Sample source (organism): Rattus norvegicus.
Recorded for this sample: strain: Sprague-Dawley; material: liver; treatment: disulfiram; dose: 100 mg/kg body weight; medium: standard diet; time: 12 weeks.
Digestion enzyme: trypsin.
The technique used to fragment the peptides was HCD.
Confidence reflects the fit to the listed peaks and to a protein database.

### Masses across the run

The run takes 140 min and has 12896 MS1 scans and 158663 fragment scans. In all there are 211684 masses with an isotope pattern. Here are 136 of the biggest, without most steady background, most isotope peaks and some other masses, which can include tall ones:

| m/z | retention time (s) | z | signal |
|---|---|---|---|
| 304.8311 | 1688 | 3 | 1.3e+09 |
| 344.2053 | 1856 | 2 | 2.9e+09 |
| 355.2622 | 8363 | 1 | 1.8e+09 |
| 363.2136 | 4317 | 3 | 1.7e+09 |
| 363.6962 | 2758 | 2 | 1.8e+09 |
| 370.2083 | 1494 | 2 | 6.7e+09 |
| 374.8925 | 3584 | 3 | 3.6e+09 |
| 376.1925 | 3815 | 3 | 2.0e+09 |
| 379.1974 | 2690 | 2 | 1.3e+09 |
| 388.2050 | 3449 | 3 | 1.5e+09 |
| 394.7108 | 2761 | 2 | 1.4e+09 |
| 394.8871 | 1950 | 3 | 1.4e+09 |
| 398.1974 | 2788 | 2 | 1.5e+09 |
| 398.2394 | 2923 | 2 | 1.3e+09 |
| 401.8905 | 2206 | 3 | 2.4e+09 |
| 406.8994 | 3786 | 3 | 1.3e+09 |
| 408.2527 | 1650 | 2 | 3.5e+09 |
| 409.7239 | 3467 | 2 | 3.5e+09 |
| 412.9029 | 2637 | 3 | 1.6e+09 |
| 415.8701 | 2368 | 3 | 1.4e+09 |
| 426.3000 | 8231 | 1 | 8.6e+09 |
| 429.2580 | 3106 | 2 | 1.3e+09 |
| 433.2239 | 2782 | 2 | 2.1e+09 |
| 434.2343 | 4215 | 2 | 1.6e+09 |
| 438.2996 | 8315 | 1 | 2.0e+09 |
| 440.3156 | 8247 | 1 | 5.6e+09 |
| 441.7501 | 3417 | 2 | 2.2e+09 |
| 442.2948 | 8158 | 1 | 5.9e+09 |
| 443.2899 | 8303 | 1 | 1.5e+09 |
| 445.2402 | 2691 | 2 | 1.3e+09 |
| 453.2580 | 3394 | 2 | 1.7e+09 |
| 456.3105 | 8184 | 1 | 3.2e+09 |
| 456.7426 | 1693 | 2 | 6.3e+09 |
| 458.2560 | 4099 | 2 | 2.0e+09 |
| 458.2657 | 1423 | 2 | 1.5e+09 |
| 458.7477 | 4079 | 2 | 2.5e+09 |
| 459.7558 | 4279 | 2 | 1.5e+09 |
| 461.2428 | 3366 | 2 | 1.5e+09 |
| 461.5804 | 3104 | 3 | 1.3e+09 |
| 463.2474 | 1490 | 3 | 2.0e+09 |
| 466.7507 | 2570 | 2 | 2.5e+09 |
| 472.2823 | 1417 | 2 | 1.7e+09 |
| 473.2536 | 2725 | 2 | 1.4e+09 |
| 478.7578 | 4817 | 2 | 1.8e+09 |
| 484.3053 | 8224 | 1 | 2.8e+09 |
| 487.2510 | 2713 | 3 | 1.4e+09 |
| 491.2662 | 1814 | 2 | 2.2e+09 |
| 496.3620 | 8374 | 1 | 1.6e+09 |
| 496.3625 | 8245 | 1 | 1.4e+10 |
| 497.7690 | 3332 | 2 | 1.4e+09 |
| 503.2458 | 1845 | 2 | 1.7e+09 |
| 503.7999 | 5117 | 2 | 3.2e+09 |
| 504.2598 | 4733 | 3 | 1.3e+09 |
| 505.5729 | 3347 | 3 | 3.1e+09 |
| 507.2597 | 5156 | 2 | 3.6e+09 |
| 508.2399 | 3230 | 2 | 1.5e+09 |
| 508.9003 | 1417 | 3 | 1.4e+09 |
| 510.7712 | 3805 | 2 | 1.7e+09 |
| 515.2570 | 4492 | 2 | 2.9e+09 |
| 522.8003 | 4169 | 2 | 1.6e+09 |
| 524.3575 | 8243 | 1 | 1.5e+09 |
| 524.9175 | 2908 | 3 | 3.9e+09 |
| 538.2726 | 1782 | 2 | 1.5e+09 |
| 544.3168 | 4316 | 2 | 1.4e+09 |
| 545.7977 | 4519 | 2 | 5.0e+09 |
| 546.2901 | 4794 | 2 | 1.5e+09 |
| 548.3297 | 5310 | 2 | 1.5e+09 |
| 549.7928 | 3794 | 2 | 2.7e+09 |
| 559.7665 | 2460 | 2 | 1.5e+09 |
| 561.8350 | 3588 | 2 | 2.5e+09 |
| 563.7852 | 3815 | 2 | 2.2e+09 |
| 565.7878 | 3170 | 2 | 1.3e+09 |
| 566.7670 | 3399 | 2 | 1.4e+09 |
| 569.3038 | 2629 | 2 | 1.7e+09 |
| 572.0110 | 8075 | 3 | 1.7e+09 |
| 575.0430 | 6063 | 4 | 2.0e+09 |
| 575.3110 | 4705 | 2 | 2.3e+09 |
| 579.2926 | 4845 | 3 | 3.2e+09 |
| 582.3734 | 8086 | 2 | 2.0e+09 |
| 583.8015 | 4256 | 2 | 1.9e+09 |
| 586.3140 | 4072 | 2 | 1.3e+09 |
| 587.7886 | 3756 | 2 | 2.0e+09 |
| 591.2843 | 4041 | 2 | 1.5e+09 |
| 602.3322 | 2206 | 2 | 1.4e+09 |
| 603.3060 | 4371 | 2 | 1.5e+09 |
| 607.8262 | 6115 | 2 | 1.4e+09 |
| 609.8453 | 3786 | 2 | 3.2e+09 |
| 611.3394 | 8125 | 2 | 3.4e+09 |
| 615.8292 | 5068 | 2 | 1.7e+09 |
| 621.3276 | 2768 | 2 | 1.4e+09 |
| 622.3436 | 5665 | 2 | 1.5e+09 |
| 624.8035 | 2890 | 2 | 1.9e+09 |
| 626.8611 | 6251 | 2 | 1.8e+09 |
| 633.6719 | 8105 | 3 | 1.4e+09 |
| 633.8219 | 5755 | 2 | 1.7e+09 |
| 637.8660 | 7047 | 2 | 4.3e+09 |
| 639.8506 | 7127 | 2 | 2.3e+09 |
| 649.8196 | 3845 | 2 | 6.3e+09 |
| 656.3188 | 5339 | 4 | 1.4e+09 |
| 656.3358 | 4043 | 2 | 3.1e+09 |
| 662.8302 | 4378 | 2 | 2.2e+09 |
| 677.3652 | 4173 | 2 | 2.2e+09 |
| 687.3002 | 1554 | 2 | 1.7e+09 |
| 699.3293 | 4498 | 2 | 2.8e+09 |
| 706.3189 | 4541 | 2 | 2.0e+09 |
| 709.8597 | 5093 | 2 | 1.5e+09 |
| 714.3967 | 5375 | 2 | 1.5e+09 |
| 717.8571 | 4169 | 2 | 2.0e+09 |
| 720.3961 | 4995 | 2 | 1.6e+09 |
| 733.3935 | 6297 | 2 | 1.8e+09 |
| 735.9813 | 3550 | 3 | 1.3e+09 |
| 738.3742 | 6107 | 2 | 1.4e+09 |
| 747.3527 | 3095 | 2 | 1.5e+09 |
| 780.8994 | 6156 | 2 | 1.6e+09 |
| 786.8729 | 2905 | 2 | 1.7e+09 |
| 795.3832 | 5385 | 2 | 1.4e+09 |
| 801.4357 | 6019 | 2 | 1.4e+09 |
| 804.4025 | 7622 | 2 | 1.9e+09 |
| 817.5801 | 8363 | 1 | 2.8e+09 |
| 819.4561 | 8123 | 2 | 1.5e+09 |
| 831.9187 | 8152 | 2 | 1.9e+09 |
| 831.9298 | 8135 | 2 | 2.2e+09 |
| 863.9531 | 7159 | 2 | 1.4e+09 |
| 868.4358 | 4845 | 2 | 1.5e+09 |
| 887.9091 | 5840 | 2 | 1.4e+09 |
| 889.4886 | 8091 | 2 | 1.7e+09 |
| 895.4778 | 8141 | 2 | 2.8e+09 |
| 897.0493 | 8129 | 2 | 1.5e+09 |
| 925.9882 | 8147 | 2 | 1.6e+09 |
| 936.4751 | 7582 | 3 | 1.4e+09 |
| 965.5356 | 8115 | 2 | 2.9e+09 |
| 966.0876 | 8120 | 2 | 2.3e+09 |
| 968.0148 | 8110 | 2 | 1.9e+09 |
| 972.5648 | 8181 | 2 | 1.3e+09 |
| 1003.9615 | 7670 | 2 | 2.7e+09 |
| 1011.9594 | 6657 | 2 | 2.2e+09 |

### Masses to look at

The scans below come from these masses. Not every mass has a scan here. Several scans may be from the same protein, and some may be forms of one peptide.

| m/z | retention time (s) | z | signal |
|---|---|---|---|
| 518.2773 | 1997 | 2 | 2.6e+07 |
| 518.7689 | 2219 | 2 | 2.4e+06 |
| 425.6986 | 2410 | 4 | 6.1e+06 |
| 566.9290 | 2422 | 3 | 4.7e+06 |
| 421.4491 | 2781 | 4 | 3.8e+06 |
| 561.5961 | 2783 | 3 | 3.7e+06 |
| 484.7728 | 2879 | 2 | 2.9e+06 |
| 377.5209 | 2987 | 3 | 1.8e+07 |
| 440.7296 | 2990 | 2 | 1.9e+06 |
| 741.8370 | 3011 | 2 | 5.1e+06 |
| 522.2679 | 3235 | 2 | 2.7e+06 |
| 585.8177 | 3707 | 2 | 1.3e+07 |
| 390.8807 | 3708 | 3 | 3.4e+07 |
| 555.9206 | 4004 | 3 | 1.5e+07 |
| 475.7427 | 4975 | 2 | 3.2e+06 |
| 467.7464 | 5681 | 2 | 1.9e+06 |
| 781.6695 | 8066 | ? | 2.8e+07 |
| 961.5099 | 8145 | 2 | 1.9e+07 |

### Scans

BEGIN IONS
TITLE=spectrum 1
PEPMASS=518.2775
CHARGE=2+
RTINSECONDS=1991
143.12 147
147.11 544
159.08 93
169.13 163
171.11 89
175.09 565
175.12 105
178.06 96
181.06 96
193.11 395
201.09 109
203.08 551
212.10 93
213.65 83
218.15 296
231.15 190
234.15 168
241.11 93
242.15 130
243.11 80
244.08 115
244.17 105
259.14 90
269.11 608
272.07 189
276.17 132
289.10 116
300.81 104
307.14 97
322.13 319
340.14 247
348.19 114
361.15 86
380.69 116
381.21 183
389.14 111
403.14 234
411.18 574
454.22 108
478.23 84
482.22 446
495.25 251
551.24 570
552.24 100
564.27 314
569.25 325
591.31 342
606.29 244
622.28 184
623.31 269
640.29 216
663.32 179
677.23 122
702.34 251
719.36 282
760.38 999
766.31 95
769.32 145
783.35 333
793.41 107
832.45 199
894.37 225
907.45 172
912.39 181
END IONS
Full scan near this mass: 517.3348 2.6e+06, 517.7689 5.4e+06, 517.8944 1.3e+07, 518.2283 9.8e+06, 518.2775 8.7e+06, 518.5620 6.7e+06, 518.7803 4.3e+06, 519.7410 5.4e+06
What each peak is:
| m/z | ion |
|---|---|
| 147.11 | y1 +K |
| 234.15 | y2 +S |
| 348.19 | y3 +N |
| 564.27 | y5 +SE |
| 663.32 | y6 +V |
| 760.38 | y7 +P |
| 380.69 | y7(2+) |
| 907.45 | y8 +F |
| 276.17 | b2 +KF |
| 259.14 | b2-NH3 |
Plausible peptides:
#1 KFPVSENSK [secure]
Probably mixed in: HMAAASAEC[Carbamidomethyl]QNYAK/3 at m/z 517.89, with y2 218.15, b2 269.11, b3 340.14, y3 381.21, b4 411.18, b5 482.22, y4 495.25, b6 569.25, b7 640.29, b8 769.32, y7 912.39

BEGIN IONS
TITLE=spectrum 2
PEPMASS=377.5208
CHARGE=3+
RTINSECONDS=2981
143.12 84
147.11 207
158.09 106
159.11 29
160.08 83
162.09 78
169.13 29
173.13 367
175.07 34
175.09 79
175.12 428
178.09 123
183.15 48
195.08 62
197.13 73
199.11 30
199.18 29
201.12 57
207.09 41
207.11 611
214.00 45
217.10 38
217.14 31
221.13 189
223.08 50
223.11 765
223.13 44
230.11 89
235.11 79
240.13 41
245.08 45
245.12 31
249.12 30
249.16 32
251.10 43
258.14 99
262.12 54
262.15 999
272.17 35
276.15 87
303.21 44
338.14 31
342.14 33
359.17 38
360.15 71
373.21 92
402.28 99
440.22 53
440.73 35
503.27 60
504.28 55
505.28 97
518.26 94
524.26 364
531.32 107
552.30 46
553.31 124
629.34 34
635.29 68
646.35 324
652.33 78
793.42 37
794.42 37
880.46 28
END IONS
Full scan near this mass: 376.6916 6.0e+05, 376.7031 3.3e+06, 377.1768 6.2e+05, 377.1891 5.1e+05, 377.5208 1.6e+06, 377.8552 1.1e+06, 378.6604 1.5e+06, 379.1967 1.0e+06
What each peak is:
| m/z | ion |
|---|---|
| 147.11 | y1 +K |
| 303.21 | y2 +R |
| 402.28 | y3 +V |
| 531.32 | y4 +E |
| 646.35 | y5 +D |
| 793.42 | y6 +F |
| 880.46 | y7 +S |
| 440.73 | y7(2+) |
| 251.10 | b2 +SY |
| 629.34 | y5-NH3 |
| 223.11 | a2 |
| 794.42 | y6 isotope |
Plausible peptides:
#1 SYSFDEVRK [secure]

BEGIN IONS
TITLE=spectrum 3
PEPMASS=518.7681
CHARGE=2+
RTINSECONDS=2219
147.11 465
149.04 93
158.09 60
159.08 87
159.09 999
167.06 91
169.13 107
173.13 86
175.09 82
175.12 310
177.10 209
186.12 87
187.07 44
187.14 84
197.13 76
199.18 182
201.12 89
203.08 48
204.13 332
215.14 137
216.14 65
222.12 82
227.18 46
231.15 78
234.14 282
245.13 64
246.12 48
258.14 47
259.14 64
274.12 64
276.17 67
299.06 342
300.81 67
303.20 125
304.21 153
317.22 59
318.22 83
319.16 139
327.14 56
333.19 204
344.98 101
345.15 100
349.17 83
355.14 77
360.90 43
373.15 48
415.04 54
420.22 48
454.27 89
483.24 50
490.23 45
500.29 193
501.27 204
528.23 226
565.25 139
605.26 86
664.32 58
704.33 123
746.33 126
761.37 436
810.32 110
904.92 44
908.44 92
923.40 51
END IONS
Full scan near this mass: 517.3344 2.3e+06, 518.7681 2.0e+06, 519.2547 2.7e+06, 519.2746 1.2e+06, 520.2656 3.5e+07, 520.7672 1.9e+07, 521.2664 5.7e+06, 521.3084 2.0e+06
Relative to scan 1, the neutral mass is about 0.98 Da heavier. The peaks in common include scan 1's b2, y1 and y2. Shifted by that mass: scan 1's y3 to 349.17, y5 to 565.25, y6 to 664.32, y7 to 761.37, y8 to 908.44.
What each peak is:
| m/z | ion |
|---|---|
| 147.11 | y1 +K |
| 234.14 | y2 +S |
| 349.17 | y3 +N[Deamidated] |
| 565.25 | y5 +SE |
| 664.32 | y6 +V |
| 761.37 | y7 +P |
| 908.44 | y8 +F |
| 276.17 | b2 +KF |
| 274.12 | y5-H2O(2+) |
| 259.14 | b2-NH3 |
| 528.23 | PVSEN[Deamidated] internal |
Plausible peptides:
#1 KFPVSEN[Deamidated]SK [secure]

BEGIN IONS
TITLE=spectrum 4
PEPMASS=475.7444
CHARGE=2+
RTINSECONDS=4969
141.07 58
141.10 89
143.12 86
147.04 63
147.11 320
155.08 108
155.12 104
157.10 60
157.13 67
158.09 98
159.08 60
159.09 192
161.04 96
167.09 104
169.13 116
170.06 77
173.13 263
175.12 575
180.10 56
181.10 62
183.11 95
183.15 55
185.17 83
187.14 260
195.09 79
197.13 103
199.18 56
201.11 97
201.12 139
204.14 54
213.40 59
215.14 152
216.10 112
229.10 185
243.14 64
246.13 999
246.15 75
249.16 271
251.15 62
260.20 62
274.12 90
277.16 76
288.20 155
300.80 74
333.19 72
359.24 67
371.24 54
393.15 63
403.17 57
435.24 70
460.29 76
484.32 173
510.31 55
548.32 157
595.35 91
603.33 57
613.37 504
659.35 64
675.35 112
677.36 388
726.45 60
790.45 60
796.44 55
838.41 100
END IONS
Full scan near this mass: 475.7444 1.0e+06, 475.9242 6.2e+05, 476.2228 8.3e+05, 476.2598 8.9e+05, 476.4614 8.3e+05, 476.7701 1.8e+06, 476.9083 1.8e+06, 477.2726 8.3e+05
What each peak is:
| m/z | ion |
|---|---|
| 175.12 | y1 +R |
| 288.20 | y2 +L |
| 435.24 | y3 +M[Oxidation] |
| 548.32 | y4 +L |
| 677.36 | y5 +E |
| 790.45 | y6 +L |
| 274.12 | b2 +C[Carbamidomethyl]L |
| 403.17 | b3 +E |
| 158.09 | y1-NH3 |
| 371.24 | y3-CH4SO |
| 484.32 | y4-CH4SO |
| 613.37 | y5-CH4SO |
| 659.35 | y5-H2O |
| 726.45 | y6-CH4SO |
| 246.13 | a2 |
Plausible peptides:
#1 C[Carbamidomethyl]LELM[Oxidation]LR [secure]

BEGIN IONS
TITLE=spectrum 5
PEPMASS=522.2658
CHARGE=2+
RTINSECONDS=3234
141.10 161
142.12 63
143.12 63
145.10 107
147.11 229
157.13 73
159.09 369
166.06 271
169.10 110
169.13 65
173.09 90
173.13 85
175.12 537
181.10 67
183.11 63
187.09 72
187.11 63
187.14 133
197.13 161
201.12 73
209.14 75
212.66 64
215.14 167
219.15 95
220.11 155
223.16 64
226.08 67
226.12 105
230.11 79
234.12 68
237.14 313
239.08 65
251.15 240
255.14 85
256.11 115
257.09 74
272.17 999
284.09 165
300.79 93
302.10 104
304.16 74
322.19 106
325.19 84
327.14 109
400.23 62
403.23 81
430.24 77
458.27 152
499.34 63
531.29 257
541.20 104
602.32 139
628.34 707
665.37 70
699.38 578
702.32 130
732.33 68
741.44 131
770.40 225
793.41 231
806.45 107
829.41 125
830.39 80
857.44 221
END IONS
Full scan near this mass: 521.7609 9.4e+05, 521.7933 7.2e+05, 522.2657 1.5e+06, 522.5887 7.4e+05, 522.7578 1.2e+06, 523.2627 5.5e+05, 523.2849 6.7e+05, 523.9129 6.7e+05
What each peak is:
| m/z | ion |
|---|---|
| 175.12 | y1 +R |
| 272.17 | y2 +P |
| 430.24 | y4 +AS |
| 531.29 | y5 +T |
| 602.32 | y6 +A |
| 699.38 | y7 +P |
| 857.44 | y9 +SA |
| 255.14 | y2-NH3 |
| 256.11 | b2-H2O |
| 327.14 | b3-H2O |
| 159.09 | imm. W |
Plausible peptides:
#1 WSAPATASPR [secure]

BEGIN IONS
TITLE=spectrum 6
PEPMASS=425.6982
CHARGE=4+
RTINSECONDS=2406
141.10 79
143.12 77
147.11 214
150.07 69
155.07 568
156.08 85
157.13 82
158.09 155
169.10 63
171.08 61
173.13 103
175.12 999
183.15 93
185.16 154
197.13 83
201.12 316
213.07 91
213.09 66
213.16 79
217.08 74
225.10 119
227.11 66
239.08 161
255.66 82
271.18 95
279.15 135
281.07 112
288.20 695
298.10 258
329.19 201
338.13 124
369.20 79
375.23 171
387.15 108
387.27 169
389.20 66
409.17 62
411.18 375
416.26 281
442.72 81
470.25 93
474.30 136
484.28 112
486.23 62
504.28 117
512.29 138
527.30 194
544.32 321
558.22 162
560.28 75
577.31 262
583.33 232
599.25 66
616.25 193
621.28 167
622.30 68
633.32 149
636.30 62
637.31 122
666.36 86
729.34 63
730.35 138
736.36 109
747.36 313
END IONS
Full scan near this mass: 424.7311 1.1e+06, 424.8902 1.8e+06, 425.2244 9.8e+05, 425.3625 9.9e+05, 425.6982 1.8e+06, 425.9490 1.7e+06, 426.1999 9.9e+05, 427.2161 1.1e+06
What each peak is:
| m/z | ion |
|---|---|
| 175.12 | y1 +R |
| 288.20 | y2 +I |
| 375.23 | y3 +S |
| 504.28 | y4 +E |
| 633.32 | y5 +E |
| 747.36 | y6 +N |
| 442.72 | y7(2+) +H |
| 486.23 | y8(2+) +S |
| 298.10 | b2 +C[Carbamidomethyl]H |
| 411.18 | b3 +L |
| 558.22 | b4 +M[Oxidation] |
| 158.09 | y1-NH3 |
| 271.18 | y2-NH3 |
| 730.35 | y6-NH3 |
| 636.30 | y11-NH3(2+) |
Plausible peptides:
#1 C[Carbamidomethyl]HLM[Oxidation]VASHNEESIR via the M+1 peak [secure]

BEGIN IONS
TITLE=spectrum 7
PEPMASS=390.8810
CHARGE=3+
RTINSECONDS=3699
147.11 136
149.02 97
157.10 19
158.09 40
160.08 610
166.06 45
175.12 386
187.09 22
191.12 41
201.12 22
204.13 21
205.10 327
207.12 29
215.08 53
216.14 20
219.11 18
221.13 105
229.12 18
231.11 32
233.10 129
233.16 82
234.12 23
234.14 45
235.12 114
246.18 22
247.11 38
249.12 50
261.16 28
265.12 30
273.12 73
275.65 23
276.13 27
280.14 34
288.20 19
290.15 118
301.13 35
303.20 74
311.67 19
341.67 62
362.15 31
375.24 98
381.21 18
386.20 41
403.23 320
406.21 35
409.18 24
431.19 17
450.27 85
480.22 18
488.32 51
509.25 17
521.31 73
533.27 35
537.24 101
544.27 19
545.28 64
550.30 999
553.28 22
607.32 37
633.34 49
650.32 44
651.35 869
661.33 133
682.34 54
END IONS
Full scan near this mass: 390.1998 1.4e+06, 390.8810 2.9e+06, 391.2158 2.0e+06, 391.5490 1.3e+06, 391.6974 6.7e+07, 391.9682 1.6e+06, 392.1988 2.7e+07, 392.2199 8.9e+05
What each peak is:
| m/z | ion |
|---|---|
| 147.11 | y1 +K |
| 246.18 | y2 +V |
| 303.20 | y3 +G |
| 450.27 | y4 +F |
| 521.31 | y5 +A |
| 261.16 | y5(2+) |
| 550.30 | y11(2+) |
| 280.14 | b3 +AAH |
| 409.18 | b4 +E |
| 480.22 | b5 +A |
| 537.24 | b6 +G |
| 650.32 | b7 +L |
| 509.25 | a6 |
| 276.13 | AFG internal |
Plausible peptides:
#1 AAHEAGLAFGVK [secure]

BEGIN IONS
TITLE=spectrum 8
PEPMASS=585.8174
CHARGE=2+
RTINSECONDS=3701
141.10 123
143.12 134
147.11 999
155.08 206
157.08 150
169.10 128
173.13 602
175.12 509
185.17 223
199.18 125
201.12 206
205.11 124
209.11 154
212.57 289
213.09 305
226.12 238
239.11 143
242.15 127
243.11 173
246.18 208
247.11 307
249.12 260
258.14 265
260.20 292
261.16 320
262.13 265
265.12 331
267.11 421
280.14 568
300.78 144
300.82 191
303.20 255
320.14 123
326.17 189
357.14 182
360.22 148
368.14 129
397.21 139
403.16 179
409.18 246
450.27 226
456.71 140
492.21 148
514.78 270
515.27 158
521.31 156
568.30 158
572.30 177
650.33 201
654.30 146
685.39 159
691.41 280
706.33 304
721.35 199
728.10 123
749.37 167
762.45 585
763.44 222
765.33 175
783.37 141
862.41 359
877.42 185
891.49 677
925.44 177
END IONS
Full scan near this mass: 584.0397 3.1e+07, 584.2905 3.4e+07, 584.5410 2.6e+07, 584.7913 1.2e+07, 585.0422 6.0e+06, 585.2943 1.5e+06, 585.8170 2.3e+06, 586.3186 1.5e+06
Same neutral mass as scan 7, at another charge and at about the same time. Shared peaks include scan 7's b3, b4, b7, y1, y2, y3, y4 and y5.
What each peak is:
| m/z | ion |
|---|---|
| 147.11 | y1 +K |
| 246.18 | y2 +V |
| 303.20 | y3 +G |
| 450.27 | y4 +F |
| 521.31 | y5 +A |
| 691.41 | y7 +GL |
| 762.45 | y8 +A |
| 891.49 | y9 +E |
| 514.78 | y10(2+) +H |
| 280.14 | b3 +AAH |
| 409.18 | b4 +E |
| 650.33 | b7 +AGL |
| 721.35 | b8 +A |
| 925.44 | b10 +FG |
| 262.13 | b3-H2O |
| 242.15 | AGL internal |
Plausible peptides:
#1 AAHEAGLAFGVK [secure]

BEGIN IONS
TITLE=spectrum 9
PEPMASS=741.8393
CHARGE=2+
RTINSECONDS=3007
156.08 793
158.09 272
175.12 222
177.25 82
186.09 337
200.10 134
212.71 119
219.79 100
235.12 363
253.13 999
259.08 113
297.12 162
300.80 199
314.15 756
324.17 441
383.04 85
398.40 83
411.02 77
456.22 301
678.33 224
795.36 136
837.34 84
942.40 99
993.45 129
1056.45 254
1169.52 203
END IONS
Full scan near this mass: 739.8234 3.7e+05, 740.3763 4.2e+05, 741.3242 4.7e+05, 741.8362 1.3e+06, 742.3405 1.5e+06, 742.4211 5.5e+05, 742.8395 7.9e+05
What each peak is:
| m/z | ion |
|---|---|
| 156.08 | y1 +H |
| 253.13 | y2 +P |
| 324.17 | y3 +A |
| 795.36 | y7 |
| 942.40 | y8 +M[Oxidation] |
| 1056.45 | y9 +N |
| 1169.52 | y10 +L |
| 186.09 | b2 +NA |
| 314.15 | b3 +Q |
| 235.12 | y2-H2O |
| 297.12 | b3-NH3 |
| 158.09 | a2 |
| 200.10 | AQ internal |
Plausible peptides:
#1 NAQLNM[Oxidation]EQDVAPH [secure]

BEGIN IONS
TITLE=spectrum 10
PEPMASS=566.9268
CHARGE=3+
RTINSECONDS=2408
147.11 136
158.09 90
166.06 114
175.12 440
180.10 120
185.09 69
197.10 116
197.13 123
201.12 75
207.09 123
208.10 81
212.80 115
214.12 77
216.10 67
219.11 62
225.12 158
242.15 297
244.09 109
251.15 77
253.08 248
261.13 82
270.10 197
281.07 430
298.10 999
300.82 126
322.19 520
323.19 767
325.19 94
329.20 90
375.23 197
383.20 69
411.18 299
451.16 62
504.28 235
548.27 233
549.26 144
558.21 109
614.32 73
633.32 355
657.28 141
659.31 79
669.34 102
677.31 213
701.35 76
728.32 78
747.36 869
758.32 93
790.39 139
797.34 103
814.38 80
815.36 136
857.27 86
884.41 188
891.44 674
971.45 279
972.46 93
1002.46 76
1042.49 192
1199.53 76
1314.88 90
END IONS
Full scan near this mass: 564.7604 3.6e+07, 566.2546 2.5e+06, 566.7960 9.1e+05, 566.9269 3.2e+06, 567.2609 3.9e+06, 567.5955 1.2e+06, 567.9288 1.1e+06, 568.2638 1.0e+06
What each peak is:
| m/z | ion |
|---|---|
| 175.12 | y1 +R |
| 375.23 | y3 +SI |
| 504.28 | y4 +E |
| 633.32 | y5 +E |
| 747.36 | y6 +N |
| 884.41 | y7 +H |
| 971.45 | y8 +S |
| 1042.49 | y9 +A |
| 701.35 | y12(2+) +LM[Oxidation]V |
| 298.10 | b2 +C[Carbamidomethyl]H |
| 411.18 | b3 +L |
| 558.21 | b4 +M[Oxidation] |
| 657.28 | b5 +V |
| 728.32 | b6 +A |
| 815.36 | b7 +S |
| 158.09 | y1-NH3 |
| 669.34 | y12-CH4SO(2+) |
| 797.34 | b7-H2O |
| 270.10 | a2 |
| 201.12 | SI internal |
| 216.10 | NE-CO internal |
| 244.09 | NE internal |
| 251.15 | HL internal |
| 261.13 | LM[Oxidation] internal |
Plausible peptides:
#1 C[Carbamidomethyl]HLM[Oxidation]VASHNEESIR [secure]

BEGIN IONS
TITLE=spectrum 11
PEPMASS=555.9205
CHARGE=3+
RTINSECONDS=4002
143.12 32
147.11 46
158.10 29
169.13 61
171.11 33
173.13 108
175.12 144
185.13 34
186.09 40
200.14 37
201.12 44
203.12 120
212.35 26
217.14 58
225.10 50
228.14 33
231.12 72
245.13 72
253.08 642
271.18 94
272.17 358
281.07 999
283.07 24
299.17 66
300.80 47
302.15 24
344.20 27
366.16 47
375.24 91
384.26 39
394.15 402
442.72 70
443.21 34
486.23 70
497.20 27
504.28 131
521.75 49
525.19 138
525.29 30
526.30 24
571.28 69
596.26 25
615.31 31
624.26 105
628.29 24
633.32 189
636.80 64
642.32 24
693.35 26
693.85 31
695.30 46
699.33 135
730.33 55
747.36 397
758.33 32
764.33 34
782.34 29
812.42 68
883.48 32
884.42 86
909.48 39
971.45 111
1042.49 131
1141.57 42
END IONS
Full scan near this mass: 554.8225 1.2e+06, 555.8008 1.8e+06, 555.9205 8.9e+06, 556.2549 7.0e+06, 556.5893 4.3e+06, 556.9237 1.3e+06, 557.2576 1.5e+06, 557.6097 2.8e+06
Compared with scan 10, the neutral mass is about 33.02 Da lighter. Shared peaks include that scan's y1, y3, y4, y5, y6, y7, y8 and y9. Shifted by that mass: scan 10's b4 to 525.19, b5 to 624.26, b6 to 695.30, b7 to 782.34.
What each peak is:
| m/z | ion |
|---|---|
| 175.12 | y1 +R |
| 375.24 | y3 +SI |
| 504.28 | y4 +E |
| 633.32 | y5 +E |
| 747.36 | y6 +N |
| 884.42 | y7 +H |
| 442.72 | y7(2+) |
| 971.45 | y8 +S |
| 486.23 | y8(2+) |
| 1042.49 | y9 +A |
| 521.75 | y9(2+) |
| 1141.57 | y10 +V |
| 571.28 | y10(2+) |
| 636.80 | y11(2+) +M |
| 693.35 | y12(2+) +L |
| 281.07 | b2 +C[Pyro-carbamidomethyl]H |
| 394.15 | b3 +L |
| 525.19 | b4 +M |
| 624.26 | b5 +V |
| 695.30 | b6 +A |
| 782.34 | b7 +S |
| 271.18 | y2-NH3 |
| 615.31 | y5-H2O |
| 730.33 | y6-NH3 |
| 628.29 | y11-NH3(2+) |
| 764.33 | b7-H2O |
| 253.08 | a2 |
| 366.16 | a3 |
| 497.20 | a4 |
| 143.12 | VA-CO internal |
| 171.11 | VA internal |
| 173.13 | SI-CO internal |
| 201.12 | SI internal |
| 203.12 | MV-CO internal |
| 217.14 | LM-CO internal |
| 225.10 | SH internal |
| 231.12 | MV internal |
| 245.13 | LM internal |
| 302.15 | MVA internal |
| 344.20 | LMV internal |
Plausible peptides:
#1 C[Pyro-carbamidomethyl]HLMVASHNEESIR [favoured]

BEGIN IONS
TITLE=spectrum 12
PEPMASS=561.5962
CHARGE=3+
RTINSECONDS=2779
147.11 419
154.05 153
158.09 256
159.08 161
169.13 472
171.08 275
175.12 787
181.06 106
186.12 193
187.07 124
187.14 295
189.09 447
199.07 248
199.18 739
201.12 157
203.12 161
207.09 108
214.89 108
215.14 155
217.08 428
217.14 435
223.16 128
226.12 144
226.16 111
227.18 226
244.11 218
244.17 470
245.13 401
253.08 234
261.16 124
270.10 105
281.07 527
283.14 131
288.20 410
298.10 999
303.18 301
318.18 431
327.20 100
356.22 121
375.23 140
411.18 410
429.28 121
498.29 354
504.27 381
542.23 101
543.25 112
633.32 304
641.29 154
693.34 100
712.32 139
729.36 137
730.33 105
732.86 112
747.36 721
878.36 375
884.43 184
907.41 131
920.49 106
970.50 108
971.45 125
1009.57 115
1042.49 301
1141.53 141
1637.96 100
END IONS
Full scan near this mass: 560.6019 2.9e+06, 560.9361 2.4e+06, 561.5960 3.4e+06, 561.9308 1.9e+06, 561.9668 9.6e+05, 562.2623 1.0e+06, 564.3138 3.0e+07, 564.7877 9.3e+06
Relative to scan 10, the neutral mass is about 15.99 Da lighter. Recurring here: scan 10's y1, y3, y4, y5, y6, y7, y8 and y9. Moved by the same mass, divided by the ion's charge: that scan's b4 to 542.23, b5 to 641.29, b6 to 712.32, y12(2+) to 693.34.
What each peak is:
| m/z | ion |
|---|---|
| 175.12 | y1 +R |
| 288.20 | y2 +I |
| 375.23 | y3 +S |
| 504.27 | y4 +E |
| 633.32 | y5 +E |
| 747.36 | y6 +N |
| 884.43 | y7 +H |
| 971.45 | y8 +S |
| 1042.49 | y9 +A |
| 693.34 | y12(2+) +LMV |
| 298.10 | b2 +C[Carbamidomethyl]H |
| 411.18 | b3 +L |
| 542.23 | b4 +M |
| 641.29 | b5 +V |
| 712.32 | b6 +A |
| 158.09 | y1-NH3 |
| 729.36 | y6-H2O |
| 730.33 | y6-NH3 |
| 270.10 | a2 |
Plausible peptides:
#1 C[Carbamidomethyl]HLMVASHNEESIR [secure]

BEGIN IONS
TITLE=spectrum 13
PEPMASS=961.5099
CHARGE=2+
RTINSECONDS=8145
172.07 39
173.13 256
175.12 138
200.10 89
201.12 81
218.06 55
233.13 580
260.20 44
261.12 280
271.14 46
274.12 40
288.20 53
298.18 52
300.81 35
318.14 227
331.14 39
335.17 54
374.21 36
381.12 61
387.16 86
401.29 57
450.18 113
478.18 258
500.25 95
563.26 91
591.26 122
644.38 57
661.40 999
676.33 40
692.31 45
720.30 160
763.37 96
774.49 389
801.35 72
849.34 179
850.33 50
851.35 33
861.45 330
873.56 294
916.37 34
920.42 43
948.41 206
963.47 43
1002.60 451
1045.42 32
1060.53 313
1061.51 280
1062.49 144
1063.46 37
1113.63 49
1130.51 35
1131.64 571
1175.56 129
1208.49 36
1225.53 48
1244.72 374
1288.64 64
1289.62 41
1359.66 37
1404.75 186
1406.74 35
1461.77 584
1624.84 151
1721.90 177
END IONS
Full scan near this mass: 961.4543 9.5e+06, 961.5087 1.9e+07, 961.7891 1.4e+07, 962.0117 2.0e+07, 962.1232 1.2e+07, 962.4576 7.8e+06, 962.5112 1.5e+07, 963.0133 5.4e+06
What each peak is:
| m/z | ion |
|---|---|
| 175.12 | y1 +R |
| 288.20 | y2 +I |
| 401.29 | y3 +L |
| 661.40 | y5 +PY |
| 774.49 | y6 +I |
| 873.56 | y7 +V |
| 1002.60 | y8 +E |
| 1131.64 | y9 +E |
| 1244.72 | y10 +L |
| 1404.75 | y11 +C[Carbamidomethyl] |
| 1461.77 | y12 +G |
| 1624.84 | y13 +Y |
| 1721.90 | y14 +P |
| 861.45 | y14(2+) |
| 201.12 | b2 +SI |
| 298.18 | b3 +P |
| 920.42 | b8 |
| 644.38 | y5-NH3 |
| 1113.63 | y9-H2O |
| 500.25 | b5-H2O |
| 1130.51 | b10-H2O |
| 173.13 | a2 |
| 218.06 | GC[Carbamidomethyl] internal |
| 233.13 | PY-CO internal |
| 261.12 | PY internal |
| 274.12 | C[Carbamidomethyl]L internal |
| 318.14 | PYG internal |
| 331.14 | GC[Carbamidomethyl]L internal |
| 374.21 | IPY internal |
| 381.12 | YGC[Carbamidomethyl] internal |
| 478.18 | PYGC[Carbamidomethyl] internal |
| 591.26 | PYGC[Carbamidomethyl]L internal |
| 720.30 | PYGC[Carbamidomethyl]LE internal |
Plausible peptides:
#1 SIPYGC[Carbamidomethyl]LEEVIPYLIR [secure]
Probably mixed in: GNFGDNSGLAEYVAQAIDPSLSWDDIK/3 at m/z 961.45, with b2 172.07, y2 260.20, y5 676.33, y6 763.37, y8 963.47, y9 1060.53, y10 1175.56, y11 1288.64

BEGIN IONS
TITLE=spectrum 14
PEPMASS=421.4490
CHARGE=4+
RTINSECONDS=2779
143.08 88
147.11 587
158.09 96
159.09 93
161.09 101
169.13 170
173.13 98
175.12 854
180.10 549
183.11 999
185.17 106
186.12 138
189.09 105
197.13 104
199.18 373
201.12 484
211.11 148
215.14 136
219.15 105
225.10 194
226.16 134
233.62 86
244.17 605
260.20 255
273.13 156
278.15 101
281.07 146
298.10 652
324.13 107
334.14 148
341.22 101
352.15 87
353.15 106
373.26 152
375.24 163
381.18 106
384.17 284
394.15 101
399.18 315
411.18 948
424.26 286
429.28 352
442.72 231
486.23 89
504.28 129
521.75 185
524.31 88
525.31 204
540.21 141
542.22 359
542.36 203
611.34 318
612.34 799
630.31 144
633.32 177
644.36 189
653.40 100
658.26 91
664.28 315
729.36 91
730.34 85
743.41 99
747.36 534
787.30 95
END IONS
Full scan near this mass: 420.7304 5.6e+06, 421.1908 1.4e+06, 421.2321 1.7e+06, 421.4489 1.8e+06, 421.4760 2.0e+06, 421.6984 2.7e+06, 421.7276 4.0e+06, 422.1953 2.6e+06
Same neutral mass as scan 12, in a different charge state and at about the same time. Shared peaks include that scan's b2, b3, b4, y1, y3, y4, y5 and y6.
What each peak is:
| m/z | ion |
|---|---|
| 175.12 | y1 +R |
| 375.24 | y3 +SI |
| 504.28 | y4 +E |
| 633.32 | y5 +E |
| 747.36 | y6 +N |
| 442.72 | y7(2+) +H |
| 486.23 | y8(2+) +S |
| 521.75 | y9(2+) +A |
| 298.10 | b2 +C[Carbamidomethyl]H |
| 411.18 | b3 +L |
| 542.22 | b4 +M |
| 158.09 | y1-NH3 |
| 730.34 | y6-NH3 |
Plausible peptides:
#1 C[Carbamidomethyl]HLMVASHNEESIR [secure]

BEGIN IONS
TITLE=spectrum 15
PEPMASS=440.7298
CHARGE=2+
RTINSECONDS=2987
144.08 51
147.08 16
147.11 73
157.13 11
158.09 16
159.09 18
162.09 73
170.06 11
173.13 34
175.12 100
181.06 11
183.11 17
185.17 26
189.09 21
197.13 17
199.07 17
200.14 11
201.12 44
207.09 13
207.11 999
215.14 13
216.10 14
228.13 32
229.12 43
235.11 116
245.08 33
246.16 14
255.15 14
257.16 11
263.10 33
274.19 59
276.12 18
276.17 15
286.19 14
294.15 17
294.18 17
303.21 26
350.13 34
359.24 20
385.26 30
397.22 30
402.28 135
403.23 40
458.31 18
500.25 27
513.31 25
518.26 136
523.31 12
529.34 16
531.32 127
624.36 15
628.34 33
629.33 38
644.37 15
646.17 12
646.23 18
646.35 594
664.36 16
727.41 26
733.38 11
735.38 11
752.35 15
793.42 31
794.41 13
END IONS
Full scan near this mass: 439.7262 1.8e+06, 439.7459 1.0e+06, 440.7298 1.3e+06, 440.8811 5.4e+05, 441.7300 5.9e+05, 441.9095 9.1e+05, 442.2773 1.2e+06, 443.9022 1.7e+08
Against scan 2, the neutral mass is about 250.10 Da lighter. Recurring here: that scan's y1, y2, y3, y4, y5 and y6.
What each peak is:
| m/z | ion |
|---|---|
| 147.11 | y1 +K |
| 303.21 | y2 +R |
| 402.28 | y3 +V |
| 531.32 | y4 +E |
| 646.35 | y5 +D |
| 793.42 | y6 +F |
| 397.22 | y6(2+) |
| 235.11 | b2 +SF |
| 350.13 | b3 +D |
| 286.19 | y2-NH3 |
| 385.26 | y3-NH3 |
| 513.31 | y4-H2O |
| 257.16 | y4-H2O(2+) |
| 628.34 | y5-H2O |
| 629.33 | y5-NH3 |
| 207.11 | a2 |
| 201.12 | EV-CO internal |
| 229.12 | EV internal |
| 245.08 | DE internal |
| 263.10 | FD internal |
| 500.25 | DEVR internal |
Plausible peptides:
#1 SFDEVRK [secure]

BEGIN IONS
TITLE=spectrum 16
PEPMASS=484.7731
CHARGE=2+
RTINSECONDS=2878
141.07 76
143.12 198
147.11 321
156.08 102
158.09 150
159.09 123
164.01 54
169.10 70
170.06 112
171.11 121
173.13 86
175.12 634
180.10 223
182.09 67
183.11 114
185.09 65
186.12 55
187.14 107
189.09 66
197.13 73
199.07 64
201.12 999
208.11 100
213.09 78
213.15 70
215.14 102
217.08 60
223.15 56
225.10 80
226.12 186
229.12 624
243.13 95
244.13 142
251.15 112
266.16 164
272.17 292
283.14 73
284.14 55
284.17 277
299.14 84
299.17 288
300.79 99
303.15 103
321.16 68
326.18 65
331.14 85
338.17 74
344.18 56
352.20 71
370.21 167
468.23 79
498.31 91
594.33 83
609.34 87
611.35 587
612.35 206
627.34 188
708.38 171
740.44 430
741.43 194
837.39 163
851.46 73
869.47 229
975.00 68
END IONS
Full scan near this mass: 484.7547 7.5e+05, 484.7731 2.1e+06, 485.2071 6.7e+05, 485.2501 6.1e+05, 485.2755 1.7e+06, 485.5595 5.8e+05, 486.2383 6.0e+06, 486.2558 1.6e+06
What each peak is:
| m/z | ion |
|---|---|
| 147.11 | y1 +K |
| 284.17 | y2 +H |
| 498.31 | y4 +TL |
| 627.34 | y5 +E |
| 740.44 | y6 +L |
| 869.47 | y7 +E |
| 229.12 | b2 +VE |
| 266.16 | y2-H2O |
| 609.34 | y5-H2O |
| 851.46 | y7-H2O |
| 201.12 | a2 |
| 352.20 | TLH internal |
Plausible peptides:
#1 VELETLHK [secure]

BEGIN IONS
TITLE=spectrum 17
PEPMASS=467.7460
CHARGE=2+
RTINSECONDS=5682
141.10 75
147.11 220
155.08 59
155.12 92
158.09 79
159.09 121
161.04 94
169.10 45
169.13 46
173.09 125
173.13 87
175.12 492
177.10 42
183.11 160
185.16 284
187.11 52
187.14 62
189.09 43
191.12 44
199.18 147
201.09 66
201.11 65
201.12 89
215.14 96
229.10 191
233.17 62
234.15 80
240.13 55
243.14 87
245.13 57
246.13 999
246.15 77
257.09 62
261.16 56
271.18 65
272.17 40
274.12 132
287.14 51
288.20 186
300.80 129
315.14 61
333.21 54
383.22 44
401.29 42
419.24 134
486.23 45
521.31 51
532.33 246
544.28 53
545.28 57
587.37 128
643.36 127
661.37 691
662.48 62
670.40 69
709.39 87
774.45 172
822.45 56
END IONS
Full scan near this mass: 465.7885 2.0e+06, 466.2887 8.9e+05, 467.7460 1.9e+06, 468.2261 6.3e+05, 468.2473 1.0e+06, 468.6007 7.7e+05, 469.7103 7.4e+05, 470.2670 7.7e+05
Compared with scan 4, the neutral mass is about 16.00 Da lighter. Shared peaks include scan 4's b2, y1 and y2. Shifted by that mass: scan 4's y3 to 419.24, y4 to 532.33, y5 to 661.37, y6 to 774.45.
What each peak is:
| m/z | ion |
|---|---|
| 175.12 | y1 +R |
| 288.20 | y2 +L |
| 419.24 | y3 +M |
| 532.33 | y4 +L |
| 661.37 | y5 +E |
| 774.45 | y6 +L |
| 274.12 | b2 +C[Carbamidomethyl]L |
| 158.09 | y1-NH3 |
| 271.18 | y2-NH3 |
| 643.36 | y5-H2O |
| 246.13 | a2 |
| 215.14 | LE-CO internal |
| 243.14 | LE internal |
| 245.13 | LM internal |
Plausible peptides:
#1 C[Carbamidomethyl]LELMLR [secure]

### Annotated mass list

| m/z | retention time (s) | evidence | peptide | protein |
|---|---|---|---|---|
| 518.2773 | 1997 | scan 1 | KFPVSENSK | Nampt |
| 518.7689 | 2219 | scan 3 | KFPVSEN[Deamidated]SK | Nampt |
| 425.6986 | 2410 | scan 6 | C[Carbamidomethyl]HLM[Oxidation]VASHNEESIR via the M+1 peak | Prodh2 |
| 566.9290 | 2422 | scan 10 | C[Carbamidomethyl]HLM[Oxidation]VASHNEESIR | Prodh2 |
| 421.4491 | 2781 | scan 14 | C[Carbamidomethyl]HLMVASHNEESIR | Prodh2 |
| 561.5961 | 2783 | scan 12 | C[Carbamidomethyl]HLMVASHNEESIR | Prodh2 |
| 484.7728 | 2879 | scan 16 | VELETLHK | Dnajc1 |
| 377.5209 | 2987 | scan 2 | SYSFDEVRK | Nampt |
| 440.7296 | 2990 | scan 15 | SFDEVRK | Nampt |
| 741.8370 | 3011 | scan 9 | NAQLNM[Oxidation]EQDVAPH | Nampt |
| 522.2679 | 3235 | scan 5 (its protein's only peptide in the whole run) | WSAPATASPR | Tmem190 (rests on one peptide) |
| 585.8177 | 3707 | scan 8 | AAHEAGLAFGVK | Prodh2 |
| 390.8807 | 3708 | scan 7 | AAHEAGLAFGVK | Prodh2 |
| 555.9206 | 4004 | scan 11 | C[Pyro-carbamidomethyl]HLMVASHNEESIR (uncertain) | Prodh2, if the peptide is right |
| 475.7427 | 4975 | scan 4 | C[Carbamidomethyl]LELM[Oxidation]LR | Prodh2 |
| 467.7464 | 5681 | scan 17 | C[Carbamidomethyl]LELMLR | Prodh2 |
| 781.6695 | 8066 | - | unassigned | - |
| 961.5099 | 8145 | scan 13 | SIPYGC[Carbamidomethyl]LEEVIPYLIR | Prodh2 |

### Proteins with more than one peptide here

- Scans 1, 2, 3, 9 and 15: 4 peptides of Nicotinamide phosphoribosyltransferase (Nampt, Q80Z29). These scans cover residues 331-339 and 470-491 of its 491 residues.
- Scans 4, 6, 7, 8, 10, 12, 13, 14 and 17: 4 peptides of Hydroxyproline dehydrogenase (Prodh2, Q2V057). These scans cover residues 290-301, 338-344, 353-366 and 409-424 of its 456 residues. Scan 11 may belong here too.